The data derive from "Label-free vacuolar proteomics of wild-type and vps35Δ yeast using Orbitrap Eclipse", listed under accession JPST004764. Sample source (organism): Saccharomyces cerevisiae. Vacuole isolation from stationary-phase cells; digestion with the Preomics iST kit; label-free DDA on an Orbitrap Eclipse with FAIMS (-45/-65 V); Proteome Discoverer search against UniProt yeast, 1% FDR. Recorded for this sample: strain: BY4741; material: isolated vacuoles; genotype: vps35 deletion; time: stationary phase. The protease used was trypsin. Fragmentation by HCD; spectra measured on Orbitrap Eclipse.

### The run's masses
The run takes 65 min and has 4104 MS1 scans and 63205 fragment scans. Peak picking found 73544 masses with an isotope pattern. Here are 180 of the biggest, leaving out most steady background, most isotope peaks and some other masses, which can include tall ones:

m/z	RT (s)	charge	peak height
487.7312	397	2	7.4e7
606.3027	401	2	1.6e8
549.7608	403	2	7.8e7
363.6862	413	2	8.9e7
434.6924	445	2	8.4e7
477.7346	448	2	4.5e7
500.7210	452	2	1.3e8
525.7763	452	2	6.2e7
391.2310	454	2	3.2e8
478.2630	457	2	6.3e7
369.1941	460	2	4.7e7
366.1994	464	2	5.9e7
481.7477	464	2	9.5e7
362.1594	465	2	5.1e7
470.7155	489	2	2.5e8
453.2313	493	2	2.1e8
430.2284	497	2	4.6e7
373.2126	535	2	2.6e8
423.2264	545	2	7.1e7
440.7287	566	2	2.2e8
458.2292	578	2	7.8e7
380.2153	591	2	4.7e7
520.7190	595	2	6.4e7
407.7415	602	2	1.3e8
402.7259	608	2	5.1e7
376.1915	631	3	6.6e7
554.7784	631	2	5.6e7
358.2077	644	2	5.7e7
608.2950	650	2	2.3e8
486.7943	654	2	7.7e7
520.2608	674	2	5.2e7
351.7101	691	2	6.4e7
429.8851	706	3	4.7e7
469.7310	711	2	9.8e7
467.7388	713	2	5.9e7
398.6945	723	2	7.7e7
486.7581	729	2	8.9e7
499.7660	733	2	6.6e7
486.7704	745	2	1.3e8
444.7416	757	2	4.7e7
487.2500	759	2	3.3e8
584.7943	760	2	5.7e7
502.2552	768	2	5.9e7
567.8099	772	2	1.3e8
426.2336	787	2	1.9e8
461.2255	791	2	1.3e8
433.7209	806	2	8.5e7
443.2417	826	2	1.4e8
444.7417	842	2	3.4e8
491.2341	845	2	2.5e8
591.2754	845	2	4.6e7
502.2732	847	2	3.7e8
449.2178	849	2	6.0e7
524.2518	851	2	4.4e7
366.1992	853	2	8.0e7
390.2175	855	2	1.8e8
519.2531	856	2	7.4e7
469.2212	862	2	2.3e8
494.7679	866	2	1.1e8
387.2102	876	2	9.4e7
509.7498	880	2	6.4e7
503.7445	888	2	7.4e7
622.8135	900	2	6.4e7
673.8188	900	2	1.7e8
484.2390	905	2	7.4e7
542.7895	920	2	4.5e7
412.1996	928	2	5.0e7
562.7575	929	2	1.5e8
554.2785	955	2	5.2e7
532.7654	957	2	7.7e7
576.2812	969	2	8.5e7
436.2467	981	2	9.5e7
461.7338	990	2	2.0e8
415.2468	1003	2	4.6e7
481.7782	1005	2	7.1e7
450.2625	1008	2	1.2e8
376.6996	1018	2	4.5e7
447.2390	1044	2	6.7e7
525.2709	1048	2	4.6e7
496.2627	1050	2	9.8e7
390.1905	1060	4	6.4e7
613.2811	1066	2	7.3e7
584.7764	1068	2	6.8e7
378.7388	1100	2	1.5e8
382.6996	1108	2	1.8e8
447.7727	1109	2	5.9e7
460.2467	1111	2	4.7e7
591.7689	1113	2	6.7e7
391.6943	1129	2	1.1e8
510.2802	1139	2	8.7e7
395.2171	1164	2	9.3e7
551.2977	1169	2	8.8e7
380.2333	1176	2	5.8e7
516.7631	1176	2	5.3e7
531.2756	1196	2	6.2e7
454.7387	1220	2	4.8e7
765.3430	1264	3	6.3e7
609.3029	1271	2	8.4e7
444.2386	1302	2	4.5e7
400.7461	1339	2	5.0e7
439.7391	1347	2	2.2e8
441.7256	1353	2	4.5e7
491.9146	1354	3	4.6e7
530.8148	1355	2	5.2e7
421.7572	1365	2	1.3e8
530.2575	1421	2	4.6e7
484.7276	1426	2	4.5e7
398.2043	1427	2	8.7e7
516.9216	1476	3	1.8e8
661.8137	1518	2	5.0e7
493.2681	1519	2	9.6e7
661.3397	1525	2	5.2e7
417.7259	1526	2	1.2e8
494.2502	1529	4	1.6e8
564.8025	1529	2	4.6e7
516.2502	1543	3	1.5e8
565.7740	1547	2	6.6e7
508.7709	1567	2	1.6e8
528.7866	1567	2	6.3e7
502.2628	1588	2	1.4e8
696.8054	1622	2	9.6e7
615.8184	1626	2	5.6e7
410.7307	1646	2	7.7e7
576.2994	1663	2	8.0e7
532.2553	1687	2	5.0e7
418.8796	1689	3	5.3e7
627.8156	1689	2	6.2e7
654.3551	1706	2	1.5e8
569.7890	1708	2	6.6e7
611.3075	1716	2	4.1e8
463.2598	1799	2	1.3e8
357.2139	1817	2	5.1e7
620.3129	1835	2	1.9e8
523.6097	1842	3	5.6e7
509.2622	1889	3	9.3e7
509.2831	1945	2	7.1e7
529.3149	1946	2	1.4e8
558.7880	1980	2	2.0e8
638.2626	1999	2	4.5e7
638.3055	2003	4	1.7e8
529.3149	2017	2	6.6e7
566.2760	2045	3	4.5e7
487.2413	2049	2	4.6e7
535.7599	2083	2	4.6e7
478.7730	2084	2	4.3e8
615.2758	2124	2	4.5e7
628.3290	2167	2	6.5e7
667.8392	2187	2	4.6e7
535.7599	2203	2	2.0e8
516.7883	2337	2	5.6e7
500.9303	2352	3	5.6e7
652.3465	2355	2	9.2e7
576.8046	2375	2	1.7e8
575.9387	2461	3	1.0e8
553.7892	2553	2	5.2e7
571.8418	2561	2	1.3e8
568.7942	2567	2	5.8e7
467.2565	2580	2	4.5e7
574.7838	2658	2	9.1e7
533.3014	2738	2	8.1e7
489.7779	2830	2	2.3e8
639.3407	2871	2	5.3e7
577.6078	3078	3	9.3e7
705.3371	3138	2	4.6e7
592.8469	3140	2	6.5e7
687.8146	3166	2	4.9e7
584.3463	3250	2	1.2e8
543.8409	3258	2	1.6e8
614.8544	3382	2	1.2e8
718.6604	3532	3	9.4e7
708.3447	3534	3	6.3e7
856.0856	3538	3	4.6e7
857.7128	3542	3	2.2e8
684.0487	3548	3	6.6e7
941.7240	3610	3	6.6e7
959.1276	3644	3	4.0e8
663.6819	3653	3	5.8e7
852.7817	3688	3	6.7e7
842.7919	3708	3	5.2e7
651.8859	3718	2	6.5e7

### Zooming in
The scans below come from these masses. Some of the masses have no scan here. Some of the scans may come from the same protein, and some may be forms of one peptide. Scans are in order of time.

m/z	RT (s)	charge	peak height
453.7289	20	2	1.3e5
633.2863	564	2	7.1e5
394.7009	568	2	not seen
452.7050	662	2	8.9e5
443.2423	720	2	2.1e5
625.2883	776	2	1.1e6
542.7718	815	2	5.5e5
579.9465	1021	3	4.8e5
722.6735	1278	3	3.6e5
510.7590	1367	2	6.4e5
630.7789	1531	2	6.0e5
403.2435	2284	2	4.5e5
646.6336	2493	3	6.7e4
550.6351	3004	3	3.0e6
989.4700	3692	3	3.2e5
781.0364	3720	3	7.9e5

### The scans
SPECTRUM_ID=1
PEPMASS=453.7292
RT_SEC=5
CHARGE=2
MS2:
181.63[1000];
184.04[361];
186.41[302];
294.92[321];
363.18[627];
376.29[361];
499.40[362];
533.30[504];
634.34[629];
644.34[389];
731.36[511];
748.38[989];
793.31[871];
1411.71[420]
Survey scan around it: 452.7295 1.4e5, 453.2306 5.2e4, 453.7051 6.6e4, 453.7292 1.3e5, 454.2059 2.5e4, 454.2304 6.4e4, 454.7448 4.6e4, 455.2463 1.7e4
Peak assignments:
363.18,y3 +TDK
533.30,y5 +GL
634.34,y6 +T
748.38,y7 +N
731.36,y7-NH3
Likeliest peptide: SANTGLTDK (0.99)
From: Meiotic sister-chromatid recombination protein 3 (MSC3, Q05812)

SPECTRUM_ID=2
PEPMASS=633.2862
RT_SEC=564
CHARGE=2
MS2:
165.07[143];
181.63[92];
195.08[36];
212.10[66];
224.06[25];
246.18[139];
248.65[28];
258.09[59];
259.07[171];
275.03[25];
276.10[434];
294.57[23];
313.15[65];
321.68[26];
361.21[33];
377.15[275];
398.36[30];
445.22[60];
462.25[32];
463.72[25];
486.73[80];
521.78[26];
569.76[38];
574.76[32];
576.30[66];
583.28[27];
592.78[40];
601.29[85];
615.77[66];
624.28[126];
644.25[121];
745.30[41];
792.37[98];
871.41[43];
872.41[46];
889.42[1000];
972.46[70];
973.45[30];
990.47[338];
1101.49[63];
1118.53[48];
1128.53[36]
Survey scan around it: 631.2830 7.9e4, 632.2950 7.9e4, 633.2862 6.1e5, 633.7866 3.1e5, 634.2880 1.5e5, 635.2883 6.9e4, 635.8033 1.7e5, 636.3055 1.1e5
Peak assignments:
246.18,y2 +VK
361.21,y3 +D
462.25,y4 +T
576.30,y5 +N
792.37,y7 +SE
889.42,y8 +P
445.22,y8^2
990.47,y9 +T
1118.53,y10 +Q
276.10,b2 +M[Oxidation]Q
377.15,b3 +T
871.41,y8-H2O
972.46,y9-H2O
973.45,y9-NH3
486.73,y9-H2O^2
1101.49,y10-NH3
212.10,b2-CH4SO
258.09,b2-H2O
259.07,b2-NH3
313.15,b3-CH4SO
601.29,parent-CH4SO^2
624.28,parent-H2O^2
644.25,internal PSENTD
872.41,y8-H2O isotope
Likeliest peptide: M[Oxidation]QTPSENTDVK (0.99)
From: ULP1-interacting protein 3 (UIP3, P39547) (or a close relative)

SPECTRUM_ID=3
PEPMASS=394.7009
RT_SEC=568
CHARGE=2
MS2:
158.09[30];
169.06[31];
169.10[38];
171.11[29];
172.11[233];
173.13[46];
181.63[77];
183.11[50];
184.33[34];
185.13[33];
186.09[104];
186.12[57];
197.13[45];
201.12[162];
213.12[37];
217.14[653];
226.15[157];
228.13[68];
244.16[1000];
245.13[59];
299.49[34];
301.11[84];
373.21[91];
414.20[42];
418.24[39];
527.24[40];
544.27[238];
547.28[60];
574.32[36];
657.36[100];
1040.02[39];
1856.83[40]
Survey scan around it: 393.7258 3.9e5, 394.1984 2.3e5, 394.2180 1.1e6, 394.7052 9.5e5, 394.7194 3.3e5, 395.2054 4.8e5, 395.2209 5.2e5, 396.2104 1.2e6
Peak assignments:
244.16,y2 +PK
544.27,y5 +NAD
657.36,y6 +I
245.13,b2 +MI
226.15,y2-H2O
527.24,y5-NH3
217.14,a2
158.09,internal NA-CO
186.09,internal NA
228.13,internal IN
301.11,internal NAD
414.20,internal INAD
Likeliest peptide: MINADPK (0.90)
From: Cysteine desulfurase, mitochondrial (NFS1, P25374)

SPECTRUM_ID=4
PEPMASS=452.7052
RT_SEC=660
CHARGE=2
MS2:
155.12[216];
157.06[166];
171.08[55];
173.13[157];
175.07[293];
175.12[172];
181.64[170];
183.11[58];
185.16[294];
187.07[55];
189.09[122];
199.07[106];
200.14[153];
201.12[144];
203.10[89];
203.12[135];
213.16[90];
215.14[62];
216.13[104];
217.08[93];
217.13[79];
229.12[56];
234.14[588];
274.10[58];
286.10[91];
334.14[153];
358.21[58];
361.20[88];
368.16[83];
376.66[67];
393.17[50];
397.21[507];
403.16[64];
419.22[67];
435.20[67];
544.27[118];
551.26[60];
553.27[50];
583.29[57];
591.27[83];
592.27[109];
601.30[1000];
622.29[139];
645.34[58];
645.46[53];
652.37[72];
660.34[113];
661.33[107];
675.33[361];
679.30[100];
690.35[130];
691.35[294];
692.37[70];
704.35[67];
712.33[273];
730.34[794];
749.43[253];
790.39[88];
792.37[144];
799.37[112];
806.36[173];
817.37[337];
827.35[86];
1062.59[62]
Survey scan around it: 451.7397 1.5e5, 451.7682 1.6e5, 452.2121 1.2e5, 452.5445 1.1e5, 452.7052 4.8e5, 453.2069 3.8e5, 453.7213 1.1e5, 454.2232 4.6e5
Peak assignments:
234.14,y2 +SK
397.21,y3 +Y
544.27,y4 +F
601.30,y5 +G
730.34,y6 +E
817.37,y7 +S
175.07,b2 +SS
216.13,y2-H2O
583.29,y5-H2O
712.33,y6-H2O
799.37,y7-H2O
157.06,b2-H2O
286.10,b3-H2O
187.07,internal EG
189.09,internal SE-CO
199.07,internal SE-H2O
217.08,internal SE
334.14,internal EGF
368.16,internal GFY
Likeliest peptide: SSEGFYSK (0.99)
From: NAD-dependent histone deacetylase SIR2 (SIR2, P06700) (or a close relative)

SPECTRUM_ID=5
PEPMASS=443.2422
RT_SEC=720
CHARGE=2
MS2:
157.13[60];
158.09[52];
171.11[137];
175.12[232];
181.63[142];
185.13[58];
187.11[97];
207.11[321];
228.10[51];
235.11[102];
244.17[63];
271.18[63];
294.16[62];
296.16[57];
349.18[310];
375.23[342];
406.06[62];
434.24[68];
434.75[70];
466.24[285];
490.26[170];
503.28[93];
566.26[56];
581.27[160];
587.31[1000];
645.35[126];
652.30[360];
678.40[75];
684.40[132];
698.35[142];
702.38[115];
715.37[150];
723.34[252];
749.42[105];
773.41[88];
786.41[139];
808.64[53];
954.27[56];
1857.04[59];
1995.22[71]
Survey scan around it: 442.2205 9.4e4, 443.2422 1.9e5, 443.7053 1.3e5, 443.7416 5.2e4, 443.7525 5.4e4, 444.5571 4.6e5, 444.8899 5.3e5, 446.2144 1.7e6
Peak assignments:
175.12,y1 +R
375.23,y3 +SL
490.26,y4 +D
587.31,y5 +P
294.16,y5^2
715.37,y6 +Q
786.41,y7 +A
171.11,b2 +VA
158.09,y1-NH3
698.35,y6-NH3
349.18,y6-H2O^2
271.18,a3
434.24,parent-H2O^2
Likeliest peptide: VAQPDSLR (0.99)
From: NAD-dependent histone deacetylase SIR2 (SIR2, P06700)

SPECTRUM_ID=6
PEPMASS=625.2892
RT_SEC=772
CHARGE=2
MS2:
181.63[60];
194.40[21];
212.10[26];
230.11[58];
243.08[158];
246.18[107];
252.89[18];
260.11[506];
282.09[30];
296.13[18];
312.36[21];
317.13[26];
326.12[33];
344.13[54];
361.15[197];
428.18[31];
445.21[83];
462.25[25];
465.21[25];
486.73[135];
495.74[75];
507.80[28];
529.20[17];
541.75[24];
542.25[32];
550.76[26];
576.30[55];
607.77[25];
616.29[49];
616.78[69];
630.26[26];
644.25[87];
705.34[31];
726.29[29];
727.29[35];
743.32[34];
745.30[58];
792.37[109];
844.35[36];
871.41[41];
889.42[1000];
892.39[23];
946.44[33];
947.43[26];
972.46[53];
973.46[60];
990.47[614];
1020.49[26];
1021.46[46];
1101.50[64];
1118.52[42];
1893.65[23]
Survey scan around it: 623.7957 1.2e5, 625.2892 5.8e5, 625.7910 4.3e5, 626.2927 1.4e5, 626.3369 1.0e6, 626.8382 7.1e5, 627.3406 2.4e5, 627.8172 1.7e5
Relative to scan 2, this peptide measures about 15.99 Da lighter. Recurring here: that scan's y2, y4, y5, y7, y8, y8^2, y9 and y10. Shifted by that mass: that scan's b2 to 260.11, b3 to 361.15.
Peak assignments:
246.18,y2 +VK
462.25,y4 +TD
576.30,y5 +N
705.34,y6 +E
792.37,y7 +S
889.42,y8 +P
445.21,y8^2
990.47,y9 +T
495.74,y9^2
1118.52,y10 +Q
260.11,b2 +MQ
361.15,b3 +T
871.41,y8-H2O
972.46,y9-H2O
486.73,y9-H2O^2
1101.50,y10-NH3
550.76,y10-H2O^2
243.08,b2-NH3
344.13,b3-NH3
616.29,parent-H2O^2
212.10,internal QT-H2O
230.11,internal QT
428.18,internal PSEN
644.25,internal PSENTD
616.78,parent-H2O^2 isotope
973.46,y9-H2O isotope
Likeliest peptide: MQTPSENTDVK (0.99)
From: ULP1-interacting protein 3 (UIP3, P39547) (or a close relative)

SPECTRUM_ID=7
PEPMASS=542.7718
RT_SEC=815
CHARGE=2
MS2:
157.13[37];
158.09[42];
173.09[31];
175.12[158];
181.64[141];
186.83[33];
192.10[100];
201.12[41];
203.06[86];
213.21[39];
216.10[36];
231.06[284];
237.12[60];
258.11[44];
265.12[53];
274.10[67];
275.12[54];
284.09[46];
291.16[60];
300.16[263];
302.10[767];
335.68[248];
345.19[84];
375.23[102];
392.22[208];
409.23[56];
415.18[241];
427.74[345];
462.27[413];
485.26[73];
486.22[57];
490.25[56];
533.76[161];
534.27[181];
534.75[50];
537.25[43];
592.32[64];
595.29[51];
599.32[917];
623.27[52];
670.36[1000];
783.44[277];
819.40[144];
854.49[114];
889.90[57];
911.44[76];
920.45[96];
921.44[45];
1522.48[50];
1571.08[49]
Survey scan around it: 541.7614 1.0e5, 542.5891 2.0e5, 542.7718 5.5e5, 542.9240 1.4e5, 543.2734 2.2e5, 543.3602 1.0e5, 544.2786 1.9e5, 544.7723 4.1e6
Peak assignments:
175.12,y1 +R
375.23,y3 +SI
462.27,y4 +S
599.32,y5 +H
300.16,y5^2
670.36,y6 +A
335.68,y6^2
783.44,y7 +L
392.22,y7^2
427.74,y8^2 +A
485.26,y9^2 +D
231.06,b2 +DD
302.10,b3 +A
415.18,b4 +L
486.22,b5 +A
623.27,b6 +H
158.09,y1-NH3
291.16,y5-H2O^2
284.09,b3-H2O
203.06,a2
274.10,a3
595.29,a6
533.76,parent-H2O^2
201.12,internal SI
534.27,parent-H2O^2 isotope
Likeliest peptide: DDALAHSSIR (0.99)
From: Cysteine desulfurase, mitochondrial (NFS1, P25374)

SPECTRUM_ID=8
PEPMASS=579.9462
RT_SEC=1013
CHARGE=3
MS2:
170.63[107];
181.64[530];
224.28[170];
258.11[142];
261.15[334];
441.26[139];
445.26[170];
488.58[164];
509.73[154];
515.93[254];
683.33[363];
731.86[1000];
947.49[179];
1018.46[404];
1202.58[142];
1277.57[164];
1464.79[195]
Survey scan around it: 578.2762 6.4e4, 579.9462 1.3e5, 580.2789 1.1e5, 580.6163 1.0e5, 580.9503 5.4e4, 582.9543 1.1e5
Peak assignments:
261.15,y2 +NK
1018.46,y9
509.73,y9^2
683.33,y12^2 +PLH
731.86,y13^2 +P
258.11,b3-H2O
Likeliest peptide: SSTPPLHPSEVTEDNK (0.90)
From: Vacuolar protein sorting-associated protein 62 (VPS62, P53285)

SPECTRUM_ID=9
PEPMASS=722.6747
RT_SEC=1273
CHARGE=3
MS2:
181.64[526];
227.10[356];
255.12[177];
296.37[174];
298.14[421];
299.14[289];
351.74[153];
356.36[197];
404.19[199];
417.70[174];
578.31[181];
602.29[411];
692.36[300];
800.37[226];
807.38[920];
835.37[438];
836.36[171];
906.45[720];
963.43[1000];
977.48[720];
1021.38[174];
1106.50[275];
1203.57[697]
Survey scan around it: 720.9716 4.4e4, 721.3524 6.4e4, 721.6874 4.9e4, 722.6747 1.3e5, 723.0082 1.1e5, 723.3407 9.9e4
Peak assignments:
578.31,y6
692.36,y7 +N
807.38,y8 +D
404.19,y8^2
906.45,y9 +V
977.48,y10 +A
1203.57,y12 +PE
602.29,y12^2
835.37,b7
963.43,b8 +Q
299.14,a2
227.10,internal PE
298.14,internal PEA
Likeliest peptide: YYNSHGIQPEAVDNSTTAAK (0.90)
From: Meiotic sister-chromatid recombination protein 3 (MSC3, Q05812)

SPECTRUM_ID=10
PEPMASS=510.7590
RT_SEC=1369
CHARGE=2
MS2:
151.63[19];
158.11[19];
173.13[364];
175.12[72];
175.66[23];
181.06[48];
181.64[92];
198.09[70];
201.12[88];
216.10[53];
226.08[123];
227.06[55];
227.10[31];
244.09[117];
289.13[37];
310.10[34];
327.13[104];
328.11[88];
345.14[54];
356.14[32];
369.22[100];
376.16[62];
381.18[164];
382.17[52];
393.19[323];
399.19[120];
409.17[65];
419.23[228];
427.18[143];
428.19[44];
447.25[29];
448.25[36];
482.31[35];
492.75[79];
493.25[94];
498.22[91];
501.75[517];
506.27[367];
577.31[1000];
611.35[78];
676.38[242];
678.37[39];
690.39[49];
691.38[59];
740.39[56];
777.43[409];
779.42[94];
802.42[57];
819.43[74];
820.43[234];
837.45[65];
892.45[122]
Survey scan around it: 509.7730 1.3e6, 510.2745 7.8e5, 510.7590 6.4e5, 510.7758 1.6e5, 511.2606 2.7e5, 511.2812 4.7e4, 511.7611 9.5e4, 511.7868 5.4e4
Peak assignments:
175.12,y1 +R
393.19,y3 +SM
506.27,y4 +I
577.31,y5 +A
676.38,y6 +V
777.43,y7 +T
892.45,y8 +D
244.09,b2 +QD
345.14,b3 +T
289.13,y2-NH3
376.16,y3-NH3
226.08,b2-H2O
227.06,b2-NH3
327.13,b3-H2O
328.11,b3-NH3
427.18,b4-NH3
498.22,b5-NH3
216.10,a2
501.75,parent-H2O^2
173.13,internal TV-CO
201.12,internal TV
Likeliest peptide: QDTVAISMR (0.99)
From: Oxalate--CoA ligase (PCS60, P38137)
Probable second peptide in the scan: LAPEEIPPR (2+, m/z 511.29): y3 369.22, y5 611.35, y6 740.39, y7 837.45

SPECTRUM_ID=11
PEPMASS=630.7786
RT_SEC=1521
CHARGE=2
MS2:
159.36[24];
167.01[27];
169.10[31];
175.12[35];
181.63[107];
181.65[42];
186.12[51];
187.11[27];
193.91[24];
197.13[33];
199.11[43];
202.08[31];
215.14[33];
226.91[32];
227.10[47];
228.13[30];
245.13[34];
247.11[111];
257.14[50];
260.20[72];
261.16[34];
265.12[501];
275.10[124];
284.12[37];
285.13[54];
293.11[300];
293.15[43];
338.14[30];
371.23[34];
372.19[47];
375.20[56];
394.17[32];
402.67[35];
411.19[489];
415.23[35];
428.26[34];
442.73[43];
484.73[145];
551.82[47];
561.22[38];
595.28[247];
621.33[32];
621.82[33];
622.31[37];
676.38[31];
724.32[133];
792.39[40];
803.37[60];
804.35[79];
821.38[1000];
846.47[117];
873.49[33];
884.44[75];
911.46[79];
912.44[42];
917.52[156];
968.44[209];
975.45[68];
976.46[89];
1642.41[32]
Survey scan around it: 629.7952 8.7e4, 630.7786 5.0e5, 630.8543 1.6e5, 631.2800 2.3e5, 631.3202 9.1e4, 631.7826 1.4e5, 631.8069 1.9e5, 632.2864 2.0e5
Peak assignments:
261.16,y2 +NK
375.20,y3 +N
595.28,y5 +GY
724.32,y6 +E
821.38,y7 +P
411.19,y7^2
968.44,y8 +F
484.73,y8^2
293.11,b2 +EY
803.37,y7-H2O
804.35,y7-NH3
275.10,b2-H2O
265.12,a2
199.11,internal PE-CO
227.10,internal PE
245.13,internal FP
561.22,internal PEGYN
Likeliest peptide: EYFPEGYNNK (0.99)
From: NAD-dependent histone deacetylase SIR2 (SIR2, P06700)

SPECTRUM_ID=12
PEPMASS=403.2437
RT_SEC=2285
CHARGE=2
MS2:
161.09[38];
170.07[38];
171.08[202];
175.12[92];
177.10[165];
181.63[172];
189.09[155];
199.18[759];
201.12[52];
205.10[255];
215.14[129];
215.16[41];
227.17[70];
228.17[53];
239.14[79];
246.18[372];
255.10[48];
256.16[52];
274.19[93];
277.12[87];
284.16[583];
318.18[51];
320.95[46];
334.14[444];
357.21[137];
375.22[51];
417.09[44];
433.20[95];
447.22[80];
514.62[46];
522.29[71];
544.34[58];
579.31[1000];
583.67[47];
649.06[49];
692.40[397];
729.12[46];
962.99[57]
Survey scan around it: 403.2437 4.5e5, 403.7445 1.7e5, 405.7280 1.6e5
Peak assignments:
246.18,y2 +VK
375.22,y3 +E
522.29,y4 +F
579.31,y5 +G
692.40,y6 +L
227.17,b2 +LL
228.17,y2-H2O
357.21,y3-H2O
199.18,a2
177.10,internal GF-CO
205.10,internal GF
277.12,internal FE
318.18,internal LGF
334.14,internal GFE
433.20,internal GFEV
447.22,internal LGFE
Likeliest peptide: LLGFEVK (0.99)
From: NAD-dependent histone deacetylase SIR2 (SIR2, P06700)

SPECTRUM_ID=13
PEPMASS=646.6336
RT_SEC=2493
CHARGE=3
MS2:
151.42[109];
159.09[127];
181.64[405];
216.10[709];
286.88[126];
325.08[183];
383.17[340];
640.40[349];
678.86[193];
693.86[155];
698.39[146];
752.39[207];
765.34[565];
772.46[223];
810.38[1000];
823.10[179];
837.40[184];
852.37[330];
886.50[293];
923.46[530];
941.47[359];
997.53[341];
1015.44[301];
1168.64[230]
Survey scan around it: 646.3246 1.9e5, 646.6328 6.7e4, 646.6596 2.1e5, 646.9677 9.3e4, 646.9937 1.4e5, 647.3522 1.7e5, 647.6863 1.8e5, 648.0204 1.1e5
Peak assignments:
765.34,y6
383.17,y6^2
852.37,y7 +S
1015.44,y8 +Y
810.38,b6
923.46,b7 +I
Likeliest peptide: FRVEYDIYSPEDNYK (0.90)
From: Oxalate--CoA ligase (PCS60, P38137)

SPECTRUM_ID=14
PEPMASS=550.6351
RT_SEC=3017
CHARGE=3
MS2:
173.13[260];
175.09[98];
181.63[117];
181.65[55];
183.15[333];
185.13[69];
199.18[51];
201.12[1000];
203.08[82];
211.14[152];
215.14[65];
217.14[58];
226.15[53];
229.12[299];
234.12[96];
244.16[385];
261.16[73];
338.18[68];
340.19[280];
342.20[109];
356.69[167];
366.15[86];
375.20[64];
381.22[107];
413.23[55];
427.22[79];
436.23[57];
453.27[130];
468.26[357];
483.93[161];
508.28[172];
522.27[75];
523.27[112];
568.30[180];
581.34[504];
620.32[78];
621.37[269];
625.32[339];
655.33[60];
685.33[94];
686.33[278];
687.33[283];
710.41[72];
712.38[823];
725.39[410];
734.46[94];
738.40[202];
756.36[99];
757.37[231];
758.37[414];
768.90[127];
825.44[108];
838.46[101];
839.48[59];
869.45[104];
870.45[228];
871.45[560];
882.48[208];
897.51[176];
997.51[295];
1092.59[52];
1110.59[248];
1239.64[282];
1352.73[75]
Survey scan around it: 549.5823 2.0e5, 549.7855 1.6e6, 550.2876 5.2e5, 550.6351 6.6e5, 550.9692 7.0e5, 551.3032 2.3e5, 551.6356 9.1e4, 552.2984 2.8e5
Peak assignments:
244.16,y2 +PK
381.22,y3 +H
468.26,y4 +S
581.34,y5 +L
712.38,y6 +M
356.69,y6^2
413.23,y7^2 +I
882.48,y8 +G
997.51,y9 +D
1110.59,y10 +L
1239.64,y11 +E
620.32,y11^2
725.39,y13^2 +PI
483.93,y13^3
768.90,y14^2 +S
201.12,b2 +IS
226.15,y2-H2O
1092.59,y10-H2O
173.13,a2
825.44,parent^2
183.15,internal PI-CO
211.14,internal PI
338.18,internal LSH
340.19,internal PIE
427.22,internal SPIE
453.27,internal PIEL
568.30,internal PIELD
625.32,internal PIELDG
Likeliest peptide: ISPIELDGIMLSHPK (0.99)
From: Oxalate--CoA ligase (PCS60, P38137)
Probable second peptide in the scan: DILAYFNNK (2+, m/z 549.28): b2 229.12, y2 261.16, b3 342.20, y3 375.20, y5 685.33, y6 756.36, y7 869.45

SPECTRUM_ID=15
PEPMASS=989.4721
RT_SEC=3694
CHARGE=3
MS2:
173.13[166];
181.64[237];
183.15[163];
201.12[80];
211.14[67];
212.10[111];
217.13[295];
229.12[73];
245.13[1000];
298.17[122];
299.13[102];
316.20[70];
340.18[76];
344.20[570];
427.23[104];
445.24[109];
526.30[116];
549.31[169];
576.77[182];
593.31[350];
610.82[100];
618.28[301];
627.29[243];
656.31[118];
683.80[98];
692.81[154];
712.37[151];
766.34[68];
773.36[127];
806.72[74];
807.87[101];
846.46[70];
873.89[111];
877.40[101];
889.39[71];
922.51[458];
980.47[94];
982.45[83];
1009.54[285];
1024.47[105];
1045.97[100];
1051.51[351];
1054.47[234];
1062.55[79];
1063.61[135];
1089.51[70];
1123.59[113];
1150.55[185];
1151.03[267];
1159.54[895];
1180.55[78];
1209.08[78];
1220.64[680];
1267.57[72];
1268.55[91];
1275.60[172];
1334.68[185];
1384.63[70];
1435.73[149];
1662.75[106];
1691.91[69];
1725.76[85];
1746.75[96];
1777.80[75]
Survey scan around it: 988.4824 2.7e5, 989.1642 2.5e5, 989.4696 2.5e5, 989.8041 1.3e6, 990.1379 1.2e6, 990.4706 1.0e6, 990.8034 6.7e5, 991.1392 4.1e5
Peak assignments:
549.31,y5
712.37,y6 +Y
922.51,y8 +PL
1009.54,y9 +S
1123.59,y10 +N
1220.64,y11 +P
610.82,y11^2
1334.68,y12 +N
1435.73,y13 +T
229.12,b2 +DL
877.40,b8
1024.47,b9 +F
576.77,b10^2 +Q
627.29,b11^2 +T
692.81,b12^2 +M
766.34,b13^2 +F
1746.75,b15 +TN
873.89,b15^2
618.28,b11-H2O^2
683.80,b12-H2O^2
807.87,b14-H2O^2
201.12,a2
298.17,internal SPL
299.13,internal PNS
Likeliest peptide: DLSHMVGHFQTMFTNPNSPLYGAVFR (0.99)
From: Oxalate--CoA ligase (PCS60, P38137)

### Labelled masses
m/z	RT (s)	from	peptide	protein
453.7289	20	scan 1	SANTGLTDK	MSC3
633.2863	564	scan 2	M[Oxidation]QTPSENTDVK	UIP3 (or a close relative)
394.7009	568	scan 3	MINADPK	NFS1
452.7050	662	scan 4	SSEGFYSK	SIR2 (or a close relative)
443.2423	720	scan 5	VAQPDSLR	SIR2
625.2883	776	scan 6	MQTPSENTDVK	UIP3 (or a close relative)
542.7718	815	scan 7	DDALAHSSIR	NFS1
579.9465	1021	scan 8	SSTPPLHPSEVTEDNK	VPS62
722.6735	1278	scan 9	YYNSHGIQPEAVDNSTTAAK	MSC3
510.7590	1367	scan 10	QDTVAISMR	PCS60
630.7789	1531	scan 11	EYFPEGYNNK	SIR2
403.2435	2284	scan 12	LLGFEVK	SIR2
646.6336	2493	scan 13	FRVEYDIYSPEDNYK	PCS60
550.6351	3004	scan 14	ISPIELDGIMLSHPK	PCS60
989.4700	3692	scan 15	DLSHMVGHFQTMFTNPNSPLYGAVFR	PCS60
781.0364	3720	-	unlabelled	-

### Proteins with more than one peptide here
- Scans 1 and 9: 2 peptides of Meiotic sister-chromatid recombination protein 3 (MSC3, Q05812). These scans cover residues 450-458 and 472-491 of its 728 residues.
- Scans 3 and 7: 2 peptides of Cysteine desulfurase, mitochondrial (NFS1, P25374). These scans cover residues 154-160 and 438-447 of its 497 residues.
- Scans 4, 5, 11 and 12: 4 peptides of NAD-dependent histone deacetylase SIR2 (SIR2, P06700). These scans cover residues 51-58, 170-176, 276-283 and 405-414 of its 562 residues. 1 of the peptides could also come from a close relative.
- Scans 10, 13, 14 and 15: 4 peptides of Oxalate--CoA ligase (PCS60, P38137). These scans cover residues 36-70, 148-162 and 444-458 of its 543 residues.